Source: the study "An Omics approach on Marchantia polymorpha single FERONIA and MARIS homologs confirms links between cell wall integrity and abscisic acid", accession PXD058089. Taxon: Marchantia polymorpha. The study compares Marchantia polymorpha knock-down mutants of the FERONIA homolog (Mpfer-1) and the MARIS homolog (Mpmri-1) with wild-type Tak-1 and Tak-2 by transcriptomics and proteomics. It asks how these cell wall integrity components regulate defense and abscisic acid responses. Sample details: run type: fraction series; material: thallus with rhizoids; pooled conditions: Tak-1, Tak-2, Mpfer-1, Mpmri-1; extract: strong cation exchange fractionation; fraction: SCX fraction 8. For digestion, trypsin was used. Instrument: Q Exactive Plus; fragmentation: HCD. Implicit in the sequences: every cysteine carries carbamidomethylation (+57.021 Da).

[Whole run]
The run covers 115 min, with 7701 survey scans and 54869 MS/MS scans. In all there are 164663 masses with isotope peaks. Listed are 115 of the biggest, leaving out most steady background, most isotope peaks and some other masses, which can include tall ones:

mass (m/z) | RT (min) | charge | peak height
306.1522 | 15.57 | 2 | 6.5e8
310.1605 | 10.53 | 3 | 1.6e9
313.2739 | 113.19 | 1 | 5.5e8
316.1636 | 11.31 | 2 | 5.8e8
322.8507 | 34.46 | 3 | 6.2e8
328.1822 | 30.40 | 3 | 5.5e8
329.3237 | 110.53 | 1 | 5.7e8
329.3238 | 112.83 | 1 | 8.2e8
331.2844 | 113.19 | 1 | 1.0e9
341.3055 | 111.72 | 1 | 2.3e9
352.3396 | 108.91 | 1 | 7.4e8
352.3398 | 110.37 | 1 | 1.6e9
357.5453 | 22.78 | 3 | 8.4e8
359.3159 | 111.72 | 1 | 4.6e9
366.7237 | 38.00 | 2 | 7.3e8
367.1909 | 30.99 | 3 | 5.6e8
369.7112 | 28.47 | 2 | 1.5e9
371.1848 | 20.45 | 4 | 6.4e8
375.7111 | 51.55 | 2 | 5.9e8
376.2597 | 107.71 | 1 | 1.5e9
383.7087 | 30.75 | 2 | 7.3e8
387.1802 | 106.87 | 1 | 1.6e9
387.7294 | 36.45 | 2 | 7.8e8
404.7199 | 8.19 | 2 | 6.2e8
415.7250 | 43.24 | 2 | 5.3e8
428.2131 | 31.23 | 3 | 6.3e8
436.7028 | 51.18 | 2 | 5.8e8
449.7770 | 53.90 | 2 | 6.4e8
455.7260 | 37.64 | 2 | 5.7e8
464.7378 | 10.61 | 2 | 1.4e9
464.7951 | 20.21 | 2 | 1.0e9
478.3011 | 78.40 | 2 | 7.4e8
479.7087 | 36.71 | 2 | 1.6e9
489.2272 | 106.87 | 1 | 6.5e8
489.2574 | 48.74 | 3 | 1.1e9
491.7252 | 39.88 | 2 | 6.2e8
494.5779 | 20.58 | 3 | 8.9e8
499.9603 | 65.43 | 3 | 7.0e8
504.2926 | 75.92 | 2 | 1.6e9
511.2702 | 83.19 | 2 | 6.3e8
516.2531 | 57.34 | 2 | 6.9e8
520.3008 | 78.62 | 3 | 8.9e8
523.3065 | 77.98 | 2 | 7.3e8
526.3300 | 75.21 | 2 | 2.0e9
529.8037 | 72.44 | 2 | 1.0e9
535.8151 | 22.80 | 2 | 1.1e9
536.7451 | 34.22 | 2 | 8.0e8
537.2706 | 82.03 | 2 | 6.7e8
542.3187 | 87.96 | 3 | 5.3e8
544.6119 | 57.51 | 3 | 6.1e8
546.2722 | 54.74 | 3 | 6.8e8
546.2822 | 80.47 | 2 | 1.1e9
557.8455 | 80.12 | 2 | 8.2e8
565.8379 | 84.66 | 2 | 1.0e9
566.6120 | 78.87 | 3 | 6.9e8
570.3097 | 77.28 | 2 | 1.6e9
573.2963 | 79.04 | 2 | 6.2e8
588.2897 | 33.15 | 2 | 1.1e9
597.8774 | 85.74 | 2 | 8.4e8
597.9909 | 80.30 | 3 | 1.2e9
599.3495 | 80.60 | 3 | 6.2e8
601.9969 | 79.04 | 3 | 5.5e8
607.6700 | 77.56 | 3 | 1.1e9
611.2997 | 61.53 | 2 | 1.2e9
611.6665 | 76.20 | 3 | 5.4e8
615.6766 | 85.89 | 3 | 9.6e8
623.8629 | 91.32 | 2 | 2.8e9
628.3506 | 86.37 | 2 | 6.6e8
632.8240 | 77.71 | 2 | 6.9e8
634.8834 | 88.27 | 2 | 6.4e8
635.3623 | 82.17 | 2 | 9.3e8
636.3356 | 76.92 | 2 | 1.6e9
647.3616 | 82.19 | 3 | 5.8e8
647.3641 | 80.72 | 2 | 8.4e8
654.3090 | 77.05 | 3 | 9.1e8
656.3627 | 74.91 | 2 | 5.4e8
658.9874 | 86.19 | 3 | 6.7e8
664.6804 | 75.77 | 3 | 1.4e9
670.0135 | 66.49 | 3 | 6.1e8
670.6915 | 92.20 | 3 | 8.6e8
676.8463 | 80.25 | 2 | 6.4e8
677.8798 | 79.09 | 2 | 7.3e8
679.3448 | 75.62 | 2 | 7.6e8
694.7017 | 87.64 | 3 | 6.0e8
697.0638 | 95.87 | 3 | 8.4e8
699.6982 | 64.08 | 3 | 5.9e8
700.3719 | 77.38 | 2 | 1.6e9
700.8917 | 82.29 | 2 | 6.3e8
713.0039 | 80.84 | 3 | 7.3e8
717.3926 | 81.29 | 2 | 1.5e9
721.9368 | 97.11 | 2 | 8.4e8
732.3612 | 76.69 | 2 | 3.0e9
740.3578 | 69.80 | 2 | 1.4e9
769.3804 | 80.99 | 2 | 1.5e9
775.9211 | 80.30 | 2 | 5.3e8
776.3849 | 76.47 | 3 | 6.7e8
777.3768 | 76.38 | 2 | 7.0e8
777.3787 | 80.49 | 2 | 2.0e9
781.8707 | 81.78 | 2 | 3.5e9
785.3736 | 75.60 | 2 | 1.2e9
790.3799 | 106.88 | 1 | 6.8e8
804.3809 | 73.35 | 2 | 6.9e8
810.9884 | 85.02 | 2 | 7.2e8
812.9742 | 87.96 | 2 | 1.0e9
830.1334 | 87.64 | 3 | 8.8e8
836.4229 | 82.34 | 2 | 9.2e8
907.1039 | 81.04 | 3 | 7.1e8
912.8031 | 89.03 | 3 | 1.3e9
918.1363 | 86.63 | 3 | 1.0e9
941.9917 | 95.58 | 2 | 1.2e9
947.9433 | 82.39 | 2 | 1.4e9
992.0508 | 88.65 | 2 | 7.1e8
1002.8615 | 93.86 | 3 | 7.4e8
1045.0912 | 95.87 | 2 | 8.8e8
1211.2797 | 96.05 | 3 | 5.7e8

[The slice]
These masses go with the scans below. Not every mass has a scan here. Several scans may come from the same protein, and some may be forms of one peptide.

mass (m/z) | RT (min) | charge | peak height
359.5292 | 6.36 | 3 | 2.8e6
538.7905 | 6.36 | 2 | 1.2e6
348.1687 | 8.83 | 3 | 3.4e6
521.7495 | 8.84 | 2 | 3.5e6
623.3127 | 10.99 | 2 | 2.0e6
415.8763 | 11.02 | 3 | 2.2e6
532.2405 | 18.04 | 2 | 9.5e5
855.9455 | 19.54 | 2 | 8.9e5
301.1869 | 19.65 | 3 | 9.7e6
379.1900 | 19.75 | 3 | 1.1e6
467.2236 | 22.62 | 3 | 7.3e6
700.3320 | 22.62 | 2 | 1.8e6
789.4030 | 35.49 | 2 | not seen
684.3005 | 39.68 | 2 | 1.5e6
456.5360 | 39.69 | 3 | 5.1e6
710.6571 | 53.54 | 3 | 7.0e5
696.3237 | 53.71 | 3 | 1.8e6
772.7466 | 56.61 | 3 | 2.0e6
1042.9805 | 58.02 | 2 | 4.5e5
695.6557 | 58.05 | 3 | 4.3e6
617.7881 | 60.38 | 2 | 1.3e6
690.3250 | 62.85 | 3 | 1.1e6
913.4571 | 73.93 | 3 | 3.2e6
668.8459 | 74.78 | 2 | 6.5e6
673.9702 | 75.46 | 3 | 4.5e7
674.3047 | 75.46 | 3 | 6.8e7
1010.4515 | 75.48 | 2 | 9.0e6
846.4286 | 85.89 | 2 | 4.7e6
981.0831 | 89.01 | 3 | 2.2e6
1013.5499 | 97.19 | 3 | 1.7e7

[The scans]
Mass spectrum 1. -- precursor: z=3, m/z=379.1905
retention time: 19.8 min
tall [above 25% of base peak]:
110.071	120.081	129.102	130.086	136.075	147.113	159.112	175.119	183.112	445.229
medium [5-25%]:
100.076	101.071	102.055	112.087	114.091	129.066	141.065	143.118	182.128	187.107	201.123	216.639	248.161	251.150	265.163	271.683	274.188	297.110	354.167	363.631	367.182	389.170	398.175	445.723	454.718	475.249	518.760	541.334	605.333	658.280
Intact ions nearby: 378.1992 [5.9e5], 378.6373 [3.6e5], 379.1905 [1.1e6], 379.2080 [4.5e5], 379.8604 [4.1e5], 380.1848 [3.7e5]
Identified fragments:
- 147.113: y1
- 248.161: y2
- 658.280: y5
- 398.175: y6^2
- 454.718: y7^2
- 129.102: y1-18
- 130.086: y1-17
- 389.170: y6-18^2
- 354.167: b6-18^2
- 101.071: a1
- 110.071: imm H
- 136.075: imm Y
Top hit: QVLHSCYTK (high)

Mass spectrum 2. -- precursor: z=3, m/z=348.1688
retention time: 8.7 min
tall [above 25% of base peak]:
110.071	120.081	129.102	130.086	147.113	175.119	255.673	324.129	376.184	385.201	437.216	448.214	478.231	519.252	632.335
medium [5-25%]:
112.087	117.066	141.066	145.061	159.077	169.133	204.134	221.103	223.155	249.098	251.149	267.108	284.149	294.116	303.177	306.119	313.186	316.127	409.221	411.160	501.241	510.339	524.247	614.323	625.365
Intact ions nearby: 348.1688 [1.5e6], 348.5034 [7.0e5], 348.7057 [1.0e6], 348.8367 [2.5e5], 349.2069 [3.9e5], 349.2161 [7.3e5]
Identified fragments:
- 175.119: y1
- 448.214: y4
- 519.252: y5
- 632.335: y6
- 385.201: y7^2
- 478.231: y9^2
- 145.061: b2
- 411.160: b4
- 524.247: b5
- 501.241: y5-18
- 614.323: y6-18
- 117.066: a2
- 141.066: int. TG-18
- 159.077: int. TG
- 223.155: int. HL-28
- 249.098: int. EH-18
- 251.149: int. HL
- 267.108: int. EH
- 306.119: int. GEH-18
- 324.129: int. GEH
- 437.216: int. GEHL
- 110.071: imm H
- 112.087: imm R-17
Top hit: SGEHLATGDR (high)

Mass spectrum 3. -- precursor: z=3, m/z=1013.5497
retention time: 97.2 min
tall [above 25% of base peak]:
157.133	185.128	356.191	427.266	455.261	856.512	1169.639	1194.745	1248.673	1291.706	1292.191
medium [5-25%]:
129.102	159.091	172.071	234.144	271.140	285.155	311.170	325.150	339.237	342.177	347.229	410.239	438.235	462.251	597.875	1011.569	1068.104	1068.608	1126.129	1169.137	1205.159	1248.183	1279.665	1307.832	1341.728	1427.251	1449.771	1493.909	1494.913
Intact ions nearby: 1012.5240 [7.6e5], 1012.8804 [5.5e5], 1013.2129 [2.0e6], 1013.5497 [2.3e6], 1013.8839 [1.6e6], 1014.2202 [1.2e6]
Identified fragments:
- 234.144: y2
- 347.229: y3
- 462.251: y4
- 856.512: y8
- 1194.745: y11
- 597.875: y11^2
- 1307.832: y12
- 1493.909: y13
- 1011.569: y18^2
- 1068.104: y19^2
- 1169.137: y21^2
- 1248.183: y23^2
- 185.128: b2
- 356.191: b4
- 455.261: b5
- 129.102: y1-18
- 438.235: b5-17
- 157.133: a2
- 427.266: a5
- 172.071: int. GN
- 271.140: int. GNV
- 285.155: int. LGN
- 339.237: int. PLK
- 159.091: imm W
- 1068.608: y19^2 13C
- 1169.639: y21^2 13C
- 1494.913: y13 13C
Top hit: ALGNVSSASDIADDNIWLPLKPALLDLSK with an M+2 precursor (fairly high)

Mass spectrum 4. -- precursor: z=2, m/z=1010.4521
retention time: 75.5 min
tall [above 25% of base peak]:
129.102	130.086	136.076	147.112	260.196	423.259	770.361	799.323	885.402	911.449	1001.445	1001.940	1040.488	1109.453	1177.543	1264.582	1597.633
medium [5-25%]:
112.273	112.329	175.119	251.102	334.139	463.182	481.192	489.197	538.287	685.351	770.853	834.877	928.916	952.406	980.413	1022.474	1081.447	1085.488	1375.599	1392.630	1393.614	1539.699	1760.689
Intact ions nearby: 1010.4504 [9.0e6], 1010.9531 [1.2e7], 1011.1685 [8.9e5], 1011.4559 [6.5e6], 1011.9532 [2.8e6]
Identified fragments:
- 147.112: y1
- 260.196: y2
- 423.259: y3
- 538.287: y4
- 685.351: y5
- 911.449: y7
- 1040.488: y8
- 1177.543: y9
- 1264.582: y10
- 1392.630: y11
- 1539.699: y12
- 770.361: y12^2
- 834.877: y13^2
- 885.402: y14^2
- 928.916: y15^2
- 251.102: b2
- 481.192: b4
- 980.413: b8
- 1109.453: b9
- 1597.633: b13
- 799.323: b13^2
- 1760.689: b14
- 129.102: y1-18
- 130.086: y1-17
- 1022.474: y8-18
- 1375.599: y11-17
- 334.139: b3-18
- 463.182: b4-18
- 952.406: a8
- 1001.445: precursor-18^2
- 1001.940: precursor-17^2
- 489.197: int. PEFD
- 136.076: imm Y
Top hit: YSTEFQSHEPEFDYLK (high)

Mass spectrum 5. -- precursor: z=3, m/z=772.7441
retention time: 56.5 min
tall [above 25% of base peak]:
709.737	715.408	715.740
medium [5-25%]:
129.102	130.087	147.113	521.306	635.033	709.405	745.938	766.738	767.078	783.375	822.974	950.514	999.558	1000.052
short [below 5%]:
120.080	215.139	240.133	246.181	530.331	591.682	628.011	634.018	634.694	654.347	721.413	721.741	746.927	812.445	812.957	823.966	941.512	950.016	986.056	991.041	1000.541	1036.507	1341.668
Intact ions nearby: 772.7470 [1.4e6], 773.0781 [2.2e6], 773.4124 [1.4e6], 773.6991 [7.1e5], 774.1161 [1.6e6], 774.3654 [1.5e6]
Identified fragments: -
Top hit: not identified

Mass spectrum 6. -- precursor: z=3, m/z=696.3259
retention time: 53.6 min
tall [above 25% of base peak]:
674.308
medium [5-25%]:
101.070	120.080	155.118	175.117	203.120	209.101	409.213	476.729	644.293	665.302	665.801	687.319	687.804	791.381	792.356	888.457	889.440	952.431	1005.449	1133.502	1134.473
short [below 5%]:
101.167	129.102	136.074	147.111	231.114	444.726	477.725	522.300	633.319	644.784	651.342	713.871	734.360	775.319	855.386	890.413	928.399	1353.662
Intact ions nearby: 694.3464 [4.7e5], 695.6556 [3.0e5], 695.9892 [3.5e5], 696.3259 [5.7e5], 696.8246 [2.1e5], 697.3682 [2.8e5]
Identified fragments:
- 175.117: y1
- 409.213: y3
- 522.300: y4
- 651.342: y5
- 855.386: y7
- 952.431: y8
- 476.729: y8^2
- 231.114: b2
- 890.413: b7
- 1005.449: b8
- 1133.502: b9
- 644.293: b11^2
- 633.319: y5-18
- 888.457: y8-64
- 444.726: y8-64^2
- 203.120: a2
- 101.070: imm Q
- 136.074: imm Y
Top hit: VMQRPYDDQPGM(ox)EIYAR with an M+2 precursor (fairly high)

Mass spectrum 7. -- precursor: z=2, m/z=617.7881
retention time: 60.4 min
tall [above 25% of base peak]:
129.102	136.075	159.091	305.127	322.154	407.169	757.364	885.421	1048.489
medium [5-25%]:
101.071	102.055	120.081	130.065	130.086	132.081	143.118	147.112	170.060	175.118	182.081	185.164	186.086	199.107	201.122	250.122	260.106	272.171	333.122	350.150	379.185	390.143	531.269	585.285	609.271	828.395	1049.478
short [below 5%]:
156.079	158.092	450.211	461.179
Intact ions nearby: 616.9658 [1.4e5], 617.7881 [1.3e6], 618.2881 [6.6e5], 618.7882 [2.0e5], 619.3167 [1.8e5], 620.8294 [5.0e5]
Identified fragments:
- 175.118: y1
- 272.171: y2
- 531.269: y4
- 757.364: y6
- 379.185: y6^2
- 828.395: y7
- 885.421: y8
- 1048.489: y9
- 350.150: b2
- 407.169: b3
- 158.092: y1-17
- 322.154: a2
- 609.271: precursor-17^2
- 260.106: int. QM
- 101.071: imm Q
- 102.055: imm E
- 136.075: imm Y
- 159.091: imm W
Top hit: WYGAPEQMPR (high)

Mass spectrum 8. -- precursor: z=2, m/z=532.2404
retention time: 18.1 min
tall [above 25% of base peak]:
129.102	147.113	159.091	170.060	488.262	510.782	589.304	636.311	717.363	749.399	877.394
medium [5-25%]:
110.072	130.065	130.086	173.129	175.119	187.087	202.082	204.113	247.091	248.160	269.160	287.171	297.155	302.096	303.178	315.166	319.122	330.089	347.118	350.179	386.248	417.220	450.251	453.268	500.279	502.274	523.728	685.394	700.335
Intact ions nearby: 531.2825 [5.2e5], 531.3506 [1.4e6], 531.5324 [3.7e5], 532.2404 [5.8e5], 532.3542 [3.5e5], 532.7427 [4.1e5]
Identified fragments:
- 175.119: y1
- 303.178: y3
- 417.220: y4
- 488.262: y5
- 589.304: y6
- 717.363: y7
- 877.394: y8
- 347.118: b2
- 700.335: y7-17
- 350.179: y7-18^2
- 319.122: a2
- 523.728: precursor-17^2
- 159.091: imm W
Top hit: WCQTANGAR (high)

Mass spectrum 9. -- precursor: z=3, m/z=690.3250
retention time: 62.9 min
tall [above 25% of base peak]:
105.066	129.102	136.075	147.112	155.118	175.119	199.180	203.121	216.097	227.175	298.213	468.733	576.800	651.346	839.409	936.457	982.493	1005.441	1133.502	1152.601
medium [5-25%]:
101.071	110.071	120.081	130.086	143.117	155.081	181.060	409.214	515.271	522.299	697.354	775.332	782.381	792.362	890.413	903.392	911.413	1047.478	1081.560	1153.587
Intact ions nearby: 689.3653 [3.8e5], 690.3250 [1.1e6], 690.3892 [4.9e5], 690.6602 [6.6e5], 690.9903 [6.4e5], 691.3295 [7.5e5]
Identified fragments:
- 175.119: y1
- 409.214: y3
- 522.299: y4
- 651.346: y5
- 782.381: y6
- 839.409: y7
- 936.457: y8
- 468.733: y8^2
- 515.271: b4
- 890.413: b7
- 1005.441: b8
- 1133.502: b9
- 1047.478: y9-17
- 911.413: y15-17^2
- 903.392: b15-18^2
- 203.121: a2
- 155.081: int. PG
- 101.071: imm Q
- 136.075: imm Y
Top hit: VMQRPYDDQPGMEIYAR (high)

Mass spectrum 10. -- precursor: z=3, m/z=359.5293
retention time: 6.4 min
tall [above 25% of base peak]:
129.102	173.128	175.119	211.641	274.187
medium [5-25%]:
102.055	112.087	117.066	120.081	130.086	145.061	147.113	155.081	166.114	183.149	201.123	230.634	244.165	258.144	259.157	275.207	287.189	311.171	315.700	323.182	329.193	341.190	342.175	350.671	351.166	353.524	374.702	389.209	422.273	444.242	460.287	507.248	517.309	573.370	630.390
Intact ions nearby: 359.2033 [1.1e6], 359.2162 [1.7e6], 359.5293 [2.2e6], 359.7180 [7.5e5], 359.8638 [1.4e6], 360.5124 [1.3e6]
Identified fragments:
- 147.113: y1
- 275.207: y2
- 422.273: y3
- 211.641: y3^2
- 374.702: y6^2
- 129.102: y1-18
- 130.086: y1-17
- 311.171: b3-18
- 102.055: a1
- 353.524: precursor-18^3
- 120.081: imm F
Top hit: EAKPNDFKK (high)

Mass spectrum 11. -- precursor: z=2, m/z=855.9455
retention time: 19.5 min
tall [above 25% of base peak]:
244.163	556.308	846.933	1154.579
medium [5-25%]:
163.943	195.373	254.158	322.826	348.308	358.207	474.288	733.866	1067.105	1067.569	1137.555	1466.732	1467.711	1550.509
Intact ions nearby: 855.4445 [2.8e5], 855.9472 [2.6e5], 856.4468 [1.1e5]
Identified fragments: -
Top hit: no peptide assigned

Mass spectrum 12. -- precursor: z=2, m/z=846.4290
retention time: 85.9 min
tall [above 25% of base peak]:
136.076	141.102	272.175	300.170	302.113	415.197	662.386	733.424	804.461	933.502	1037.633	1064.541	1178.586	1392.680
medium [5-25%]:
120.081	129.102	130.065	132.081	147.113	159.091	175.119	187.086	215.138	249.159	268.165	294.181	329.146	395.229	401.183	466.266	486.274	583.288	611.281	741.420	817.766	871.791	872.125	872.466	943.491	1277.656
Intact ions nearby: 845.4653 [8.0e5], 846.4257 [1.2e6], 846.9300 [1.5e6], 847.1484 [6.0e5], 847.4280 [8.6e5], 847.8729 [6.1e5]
Identified fragments:
- 147.113: y1
- 294.181: y2
- 395.229: y3
- 466.266: y4
- 662.386: y6
- 733.424: y7
- 804.461: y8
- 933.502: y9
- 1064.541: y10
- 1178.586: y11
- 1277.656: y12
- 1392.680: y13
- 300.170: b2
- 415.197: b3
- 129.102: y1-18
- 611.281: b5-17
- 272.175: a2
- 268.165: int. APV
- 302.113: int. WD
- 329.146: int. DVN
- 401.183: int. WDV
- 120.081: imm F
- 159.091: imm W
Top hit: LWDVNMEAAPVATFK (high)

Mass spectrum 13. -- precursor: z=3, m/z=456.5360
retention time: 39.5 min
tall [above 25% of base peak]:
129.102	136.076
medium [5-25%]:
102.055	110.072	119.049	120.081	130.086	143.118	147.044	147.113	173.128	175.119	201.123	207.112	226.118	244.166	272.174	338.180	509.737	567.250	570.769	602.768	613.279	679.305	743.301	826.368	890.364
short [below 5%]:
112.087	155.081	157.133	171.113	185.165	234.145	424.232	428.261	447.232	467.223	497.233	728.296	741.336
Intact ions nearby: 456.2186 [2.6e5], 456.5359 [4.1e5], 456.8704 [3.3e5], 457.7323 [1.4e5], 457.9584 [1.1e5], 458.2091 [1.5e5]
Identified fragments:
- 175.119: y1
- 338.180: y2
- 467.223: y3
- 743.301: y5
- 890.364: y6
- 509.737: y7^2
- 567.250: y8^2
- 602.768: y9^2
- 679.305: y5-64
- 826.368: y6-64
- 570.769: y9-64^2
- 207.112: a2
- 102.055: imm E
- 112.087: imm R-17
- 120.081: imm F
- 136.076: imm Y
Top hit: YADKFM(ox)EEYR (high)

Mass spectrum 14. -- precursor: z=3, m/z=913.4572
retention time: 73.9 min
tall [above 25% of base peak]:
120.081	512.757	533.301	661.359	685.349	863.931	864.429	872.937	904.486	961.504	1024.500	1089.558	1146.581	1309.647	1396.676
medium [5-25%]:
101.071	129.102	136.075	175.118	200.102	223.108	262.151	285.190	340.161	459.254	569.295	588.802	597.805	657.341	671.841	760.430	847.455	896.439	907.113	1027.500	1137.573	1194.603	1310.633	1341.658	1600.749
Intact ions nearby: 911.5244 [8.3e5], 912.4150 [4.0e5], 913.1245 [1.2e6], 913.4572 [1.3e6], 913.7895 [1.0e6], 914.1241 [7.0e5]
Identified fragments:
- 175.118: y1
- 262.151: y2
- 533.301: y5
- 661.359: y6
- 760.430: y7
- 847.455: y8
- 904.486: y9
- 961.504: y10
- 1089.558: y11
- 1146.581: y12
- 1309.647: y13
- 1396.676: y14
- 1600.749: y16
- 200.102: b3
- 685.349: b7
- 896.439: b10
- 1024.500: b11
- 512.757: b11^2
- 1137.573: b12
- 569.295: b12^2
- 1194.603: b13
- 597.805: b13^2
- 1341.658: b14
- 459.254: y4-17
- 588.802: b13-18^2
- 101.071: a2
- 907.113: precursor-18^3
- 340.161: int. PGGQ
- 120.081: imm F
- 136.075: imm Y
Top hit: AGALKDEPGGQLGFSYGQGGSVQGTISR with an M+1 precursor (high)

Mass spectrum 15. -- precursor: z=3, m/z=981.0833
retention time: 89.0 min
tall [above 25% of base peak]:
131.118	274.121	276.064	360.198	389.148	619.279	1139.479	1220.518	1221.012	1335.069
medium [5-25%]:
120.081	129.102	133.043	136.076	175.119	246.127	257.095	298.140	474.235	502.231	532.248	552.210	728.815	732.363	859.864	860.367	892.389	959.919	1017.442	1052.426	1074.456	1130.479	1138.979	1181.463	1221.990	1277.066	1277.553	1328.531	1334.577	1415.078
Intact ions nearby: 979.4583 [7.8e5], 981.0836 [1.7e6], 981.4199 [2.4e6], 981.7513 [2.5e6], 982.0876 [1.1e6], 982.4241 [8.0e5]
Identified fragments:
- 175.119: y1
- 360.198: y3
- 532.248: y5
- 619.279: y6
- 732.363: y7
- 892.389: y8
- 1052.426: y9
- 1181.463: y10
- 1328.531: y11
- 728.815: y12^2
- 859.864: y14^2
- 959.919: y16^2
- 1017.442: y17^2
- 1074.456: y18^2
- 1138.979: y19^2
- 1220.518: y20^2
- 1334.577: y22^2
- 274.121: b2
- 389.148: b3
- 502.231: b4
- 246.127: a2
- 474.235: a4
- 276.064: int. CD
- 552.210: int. CDLY
- 120.081: imm F
- 133.043: imm C(cam)
- 136.076: imm Y
- 860.367: y14^2 13C
- 1139.479: y19^2 13C
- 1221.012: y20^2 13C
- 1335.069: y22^2 13C
Top hit: LCDLYENDSIFDKFECCLSGDGQR (high)

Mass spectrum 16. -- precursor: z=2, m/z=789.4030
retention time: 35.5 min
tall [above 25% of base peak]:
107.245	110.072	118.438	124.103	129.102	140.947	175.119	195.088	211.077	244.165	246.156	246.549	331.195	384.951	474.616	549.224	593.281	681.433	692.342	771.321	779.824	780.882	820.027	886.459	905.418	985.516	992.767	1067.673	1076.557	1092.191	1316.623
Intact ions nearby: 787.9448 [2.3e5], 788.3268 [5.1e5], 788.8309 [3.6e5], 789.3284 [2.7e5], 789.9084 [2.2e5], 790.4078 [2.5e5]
Identified fragments:
- 244.165: y2
- 331.195: y3
- 886.459: y9
- 985.516: y10
- 195.088: b2
- 593.281: b6
- 692.342: b7
- 129.102: y1-18
- 905.418: b10-18
- 1316.623: b14-18
- 780.882: precursor-17^2
- 110.072: imm H
Top hit: HGNGNLVGSSPVQSPK (fairly high)

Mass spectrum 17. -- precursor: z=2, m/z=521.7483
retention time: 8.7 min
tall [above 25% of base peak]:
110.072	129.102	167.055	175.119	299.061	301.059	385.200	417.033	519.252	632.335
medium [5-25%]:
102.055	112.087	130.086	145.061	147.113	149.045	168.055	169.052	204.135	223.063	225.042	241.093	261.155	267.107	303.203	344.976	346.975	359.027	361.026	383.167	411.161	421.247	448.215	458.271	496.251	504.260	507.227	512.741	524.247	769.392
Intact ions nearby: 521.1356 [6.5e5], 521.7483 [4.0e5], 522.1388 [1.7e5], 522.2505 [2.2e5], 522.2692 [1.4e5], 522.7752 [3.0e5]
Same neutral mass as scan 2, at another charge and at about the same time. The peaks in common include that scan's b2, b4, b5, y1, y4, y5, y6 and y7^2.
Identified fragments:
- 175.119: y1
- 448.215: y4
- 519.252: y5
- 632.335: y6
- 769.392: y7
- 385.200: y7^2
- 145.061: b2
- 411.161: b4
- 524.247: b5
- 383.167: a4
- 496.251: a5
- 512.741: precursor-18^2
- 102.055: imm E
- 110.072: imm H
- 112.087: imm R-17
Top hit: SGEHLATGDR (high)

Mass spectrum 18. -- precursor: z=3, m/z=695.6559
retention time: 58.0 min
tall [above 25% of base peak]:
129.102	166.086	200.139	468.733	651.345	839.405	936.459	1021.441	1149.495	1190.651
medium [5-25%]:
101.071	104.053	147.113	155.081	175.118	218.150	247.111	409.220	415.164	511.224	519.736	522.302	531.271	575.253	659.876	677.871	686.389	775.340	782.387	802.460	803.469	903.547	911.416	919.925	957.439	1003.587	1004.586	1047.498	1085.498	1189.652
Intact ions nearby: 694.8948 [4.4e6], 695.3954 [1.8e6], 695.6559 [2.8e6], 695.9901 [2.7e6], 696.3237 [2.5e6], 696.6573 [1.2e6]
Relative to scan 9, this peptide measures about 15.99 Da heavier. The peaks in common include scan 9's y1, y3, y4, y5, y6, y7, y8 and y8^2. Shifted by that mass: that scan's b4 to 531.271, b8 to 1021.441, b9 to 1149.495.
Identified fragments:
- 175.118: y1
- 409.220: y3
- 522.302: y4
- 651.345: y5
- 782.387: y6
- 839.405: y7
- 936.459: y8
- 468.733: y8^2
- 919.925: y15^2
- 247.111: b2
- 531.271: b4
- 1021.441: b8
- 511.224: b8^2
- 1149.495: b9
- 575.253: b9^2
- 1047.498: y9-17
- 957.439: b8-64
- 1085.498: b9-64
- 155.081: int. PG
- 415.164: int. PGME
- 101.071: imm Q
- 104.053: imm M
Top hit: VM(ox)QRPYDDQPGMEIYAR (high)

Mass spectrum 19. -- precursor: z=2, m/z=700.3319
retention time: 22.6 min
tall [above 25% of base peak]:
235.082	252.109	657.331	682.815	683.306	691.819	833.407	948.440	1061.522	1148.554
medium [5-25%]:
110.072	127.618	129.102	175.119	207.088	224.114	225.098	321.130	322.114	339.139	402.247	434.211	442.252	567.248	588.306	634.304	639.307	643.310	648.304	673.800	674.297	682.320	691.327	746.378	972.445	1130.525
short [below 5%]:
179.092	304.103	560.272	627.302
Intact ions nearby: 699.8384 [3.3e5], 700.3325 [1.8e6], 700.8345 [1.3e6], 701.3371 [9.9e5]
Identified fragments:
- 175.119: y1
- 402.247: y4
- 588.306: y6
- 746.378: y8
- 833.407: y9
- 948.440: y10
- 1061.522: y11
- 1148.554: y12
- 643.310: y13^2
- 252.109: b2
- 339.139: b3
- 567.248: b5
- 634.304: y13-18^2
- 235.082: b2-17
- 321.130: b3-18
- 322.114: b3-17
- 434.211: b4-18
- 224.114: a2
- 691.327: precursor-18^2
- 691.819: precursor-17^2
- 207.088: int. HS-18
- 225.098: int. HS
- 110.072: imm H
Top hit: NHSLDSGTGEAGVR (high)

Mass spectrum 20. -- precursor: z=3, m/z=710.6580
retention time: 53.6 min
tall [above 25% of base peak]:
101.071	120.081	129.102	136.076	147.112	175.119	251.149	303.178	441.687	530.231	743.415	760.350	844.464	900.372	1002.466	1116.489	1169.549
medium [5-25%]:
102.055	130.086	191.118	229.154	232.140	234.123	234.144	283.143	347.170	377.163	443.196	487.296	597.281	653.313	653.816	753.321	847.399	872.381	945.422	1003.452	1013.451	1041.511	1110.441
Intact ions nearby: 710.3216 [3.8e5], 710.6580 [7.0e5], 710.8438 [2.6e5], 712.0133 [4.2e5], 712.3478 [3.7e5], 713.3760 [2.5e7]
Identified fragments:
- 147.112: y1
- 234.144: y2
- 597.281: y5
- 760.350: y6
- 945.422: y8
- 1002.466: y9
- 1116.489: y10
- 443.196: b5
- 530.231: b6
- 900.372: b10
- 1013.451: b11
- 129.102: y1-18
- 130.086: y1-17
- 753.321: b9-18
- 377.163: b9-18^2
- 441.687: b10-18^2
- 872.381: a10
- 101.071: imm Q
- 102.055: imm E
- 120.081: imm F
- 136.076: imm Y
Top hit: GRGGDSPGSEINGGQYDFTSK with an M+1 precursor (high)

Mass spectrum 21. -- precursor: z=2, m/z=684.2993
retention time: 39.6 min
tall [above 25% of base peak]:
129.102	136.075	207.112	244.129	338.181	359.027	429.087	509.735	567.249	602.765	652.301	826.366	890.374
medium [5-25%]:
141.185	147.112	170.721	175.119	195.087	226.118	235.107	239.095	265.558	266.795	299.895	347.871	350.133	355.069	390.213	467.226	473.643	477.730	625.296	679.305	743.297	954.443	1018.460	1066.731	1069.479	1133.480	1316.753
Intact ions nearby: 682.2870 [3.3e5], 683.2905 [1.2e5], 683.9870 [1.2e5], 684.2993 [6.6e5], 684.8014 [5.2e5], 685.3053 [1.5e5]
The same neutral mass as scan 13, in a different charge state and at about the same time. Recurring here: that scan's y1, y2, y3, y5, y6, y7^2, y8^2 and y9^2.
Identified fragments:
- 175.119: y1
- 338.181: y2
- 467.226: y3
- 743.297: y5
- 890.374: y6
- 1018.460: y7
- 509.735: y7^2
- 1133.480: y8
- 567.249: y8^2
- 602.765: y9^2
- 235.107: b2
- 350.133: b3
- 625.296: b5
- 679.305: y5-64
- 826.366: y6-64
- 207.112: a2
- 652.301: precursor-64^2
- 244.129: int. DK
- 136.075: imm Y
Top hit: YADKFM(ox)EEYR (high)

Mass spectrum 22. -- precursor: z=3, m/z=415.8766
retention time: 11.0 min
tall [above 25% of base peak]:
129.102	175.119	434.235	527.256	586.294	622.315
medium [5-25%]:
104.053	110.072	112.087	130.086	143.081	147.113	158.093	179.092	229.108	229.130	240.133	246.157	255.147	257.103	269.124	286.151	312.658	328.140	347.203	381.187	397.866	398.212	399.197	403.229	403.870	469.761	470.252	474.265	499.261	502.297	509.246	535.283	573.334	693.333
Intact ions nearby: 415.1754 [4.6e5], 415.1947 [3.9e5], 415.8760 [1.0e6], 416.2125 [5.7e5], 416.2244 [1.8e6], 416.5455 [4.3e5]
Identified fragments:
- 175.119: y1
- 246.157: y2
- 347.203: y3
- 434.235: y4
- 535.283: y5
- 622.315: y6
- 286.151: b2
- 527.256: b5
- 312.658: b6^2
- 158.093: y1-17
- 229.130: y2-17
- 269.124: b2-17
- 509.246: b5-18
- 693.333: b7-18
- 499.261: a5
- 398.212: int. RPSG
- 112.087: imm R-17
Top hit: ERPSGPSTSTAR (high)

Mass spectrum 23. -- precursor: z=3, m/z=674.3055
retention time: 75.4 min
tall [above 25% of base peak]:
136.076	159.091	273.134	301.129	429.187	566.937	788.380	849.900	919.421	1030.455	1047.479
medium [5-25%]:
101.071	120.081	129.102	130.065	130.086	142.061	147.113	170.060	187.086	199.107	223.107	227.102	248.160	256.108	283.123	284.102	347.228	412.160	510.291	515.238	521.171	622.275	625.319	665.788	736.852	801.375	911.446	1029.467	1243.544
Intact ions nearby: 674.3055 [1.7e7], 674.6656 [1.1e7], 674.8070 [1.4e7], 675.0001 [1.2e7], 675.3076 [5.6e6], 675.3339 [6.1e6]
Identified fragments:
- 147.113: y1
- 911.446: y7
- 129.102: y1-18
- 130.086: y1-17
- 223.107: a2
- 101.071: imm Q
- 120.081: imm F
- 136.076: imm Y
Top hit: YSTEFQSHEPEFDYLK with an M+1 precursor (low)

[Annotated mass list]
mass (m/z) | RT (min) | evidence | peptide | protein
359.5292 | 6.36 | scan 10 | EAKPNDFKK | ribonuclease P (A0AAF6B6W4)
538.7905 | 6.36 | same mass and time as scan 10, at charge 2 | EAKPNDFKK | ribonuclease P (A0AAF6B6W4)
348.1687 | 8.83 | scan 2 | SGEHLATGDR | Serine/threonine-protein phosphatase 2A 55 kDa regulatory subunit B (A0A176WPA0)
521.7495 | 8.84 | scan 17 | SGEHLATGDR | Serine/threonine-protein phosphatase 2A 55 kDa regulatory subunit B (A0A176WPA0)
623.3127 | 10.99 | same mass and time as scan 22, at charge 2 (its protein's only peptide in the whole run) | ERPSGPSTSTAR | Casein kinase II subunit beta (A0A176VJX7) (rests on one peptide)
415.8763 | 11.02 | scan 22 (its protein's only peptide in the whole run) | ERPSGPSTSTAR | Casein kinase II subunit beta (A0A176VJX7) (rests on one peptide)
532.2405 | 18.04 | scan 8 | WCQTANGAR | Serine/threonine-protein phosphatase 2A 55 kDa regulatory subunit B (A0A176WPA0)
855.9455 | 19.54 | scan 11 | unknown | -
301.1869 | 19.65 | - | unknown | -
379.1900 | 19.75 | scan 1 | QVLHSCYTK | Selenoprotein O (A0A176VSA8)
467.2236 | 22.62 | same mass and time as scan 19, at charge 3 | NHSLDSGTGEAGVR | ribonuclease P (A0AAF6B6W4)
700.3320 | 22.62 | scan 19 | NHSLDSGTGEAGVR | ribonuclease P (A0AAF6B6W4)
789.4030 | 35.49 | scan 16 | HGNGNLVGSSPVQSPK | Serine/threonine-protein phosphatase 2A 55 kDa regulatory subunit B (A0A176WPA0)
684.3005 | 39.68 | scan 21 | YADKFM(ox)EEYR | Selenoprotein O (A0A176VSA8)
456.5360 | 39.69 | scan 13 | YADKFM(ox)EEYR | Selenoprotein O (A0A176VSA8)
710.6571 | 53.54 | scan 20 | GRGGDSPGSEINGGQYDFTSK with an M+1 precursor | Serine/threonine-protein phosphatase 2A 55 kDa regulatory subunit B (A0A176WPA0)
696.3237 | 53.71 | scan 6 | VMQRPYDDQPGM(ox)EIYAR with an M+2 precursor | Selenoprotein O (A0A176VSA8)
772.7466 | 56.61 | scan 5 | unknown | -
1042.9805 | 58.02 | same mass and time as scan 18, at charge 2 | VM(ox)QRPYDDQPGMEIYAR | Selenoprotein O (A0A176VSA8)
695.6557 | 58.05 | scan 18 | VM(ox)QRPYDDQPGMEIYAR | Selenoprotein O (A0A176VSA8)
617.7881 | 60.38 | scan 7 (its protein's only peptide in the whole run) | WYGAPEQMPR | NAD(P)-binding domain-containing protein (A0A176VDI5) (rests on one peptide)
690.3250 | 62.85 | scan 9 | VMQRPYDDQPGMEIYAR | Selenoprotein O (A0A176VSA8)
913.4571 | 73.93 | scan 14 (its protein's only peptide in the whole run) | AGALKDEPGGQLGFSYGQGGSVQGTISR with an M+1 precursor | NAD(P)-binding domain-containing protein (A0A176VDI5) (rests on one peptide)
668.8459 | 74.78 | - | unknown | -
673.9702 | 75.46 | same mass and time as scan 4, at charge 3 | YSTEFQSHEPEFDYLK | Serine/threonine-protein phosphatase 2A 55 kDa regulatory subunit B (A0A176WPA0)
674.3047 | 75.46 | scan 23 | YSTEFQSHEPEFDYLK with an M+1 precursor (uncertain) | Serine/threonine-protein phosphatase 2A 55 kDa regulatory subunit B (A0A176WPA0), if the peptide is right
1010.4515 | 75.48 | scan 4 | YSTEFQSHEPEFDYLK | Serine/threonine-protein phosphatase 2A 55 kDa regulatory subunit B (A0A176WPA0)
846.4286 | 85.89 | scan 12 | LWDVNMEAAPVATFK | Serine/threonine-protein phosphatase 2A 55 kDa regulatory subunit B (A0A176WPA0)
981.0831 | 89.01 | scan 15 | LCDLYENDSIFDKFECCLSGDGQR | Serine/threonine-protein phosphatase 2A 55 kDa regulatory subunit B (A0A176WPA0)
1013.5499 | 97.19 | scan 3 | ALGNVSSASDIADDNIWLPLKPALLDLSK with an M+2 precursor | Selenoprotein O (A0A176VSA8)

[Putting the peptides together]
- Scans 1, 3, 6, 9, 13, 18 and 21: 4 peptides of Selenoprotein O (AXG93_4776s1120, A0A176VSA8). These scans cover residues 156-164, 502-511, 548-576 and 642-658 of its 676 residues.
- Scans 2, 4, 8, 12, 15, 16, 17 and 20: 7 peptides of Serine/threonine-protein phosphatase 2A 55 kDa regulatory subunit B (AXG93_1054s1300, A0A176WPA0). These scans cover residues 51-60, 96-111, 124-132, 166-181, 373-387, 396-419 and 476-496 of its 522 residues. Scan 23 may belong here too.
- Scans 7 and 14: 2 peptides of NAD(P)-binding domain-containing protein (AXG93_2637s1060, A0A176VDI5). These scans cover residues 151-160 and 291-318 of its 366 residues.
- Scans 10 and 19: 2 peptides of ribonuclease P (Mp_4g06160, A0AAF6B6W4). These scans cover residues 693-701 and 943-956 of its 988 residues.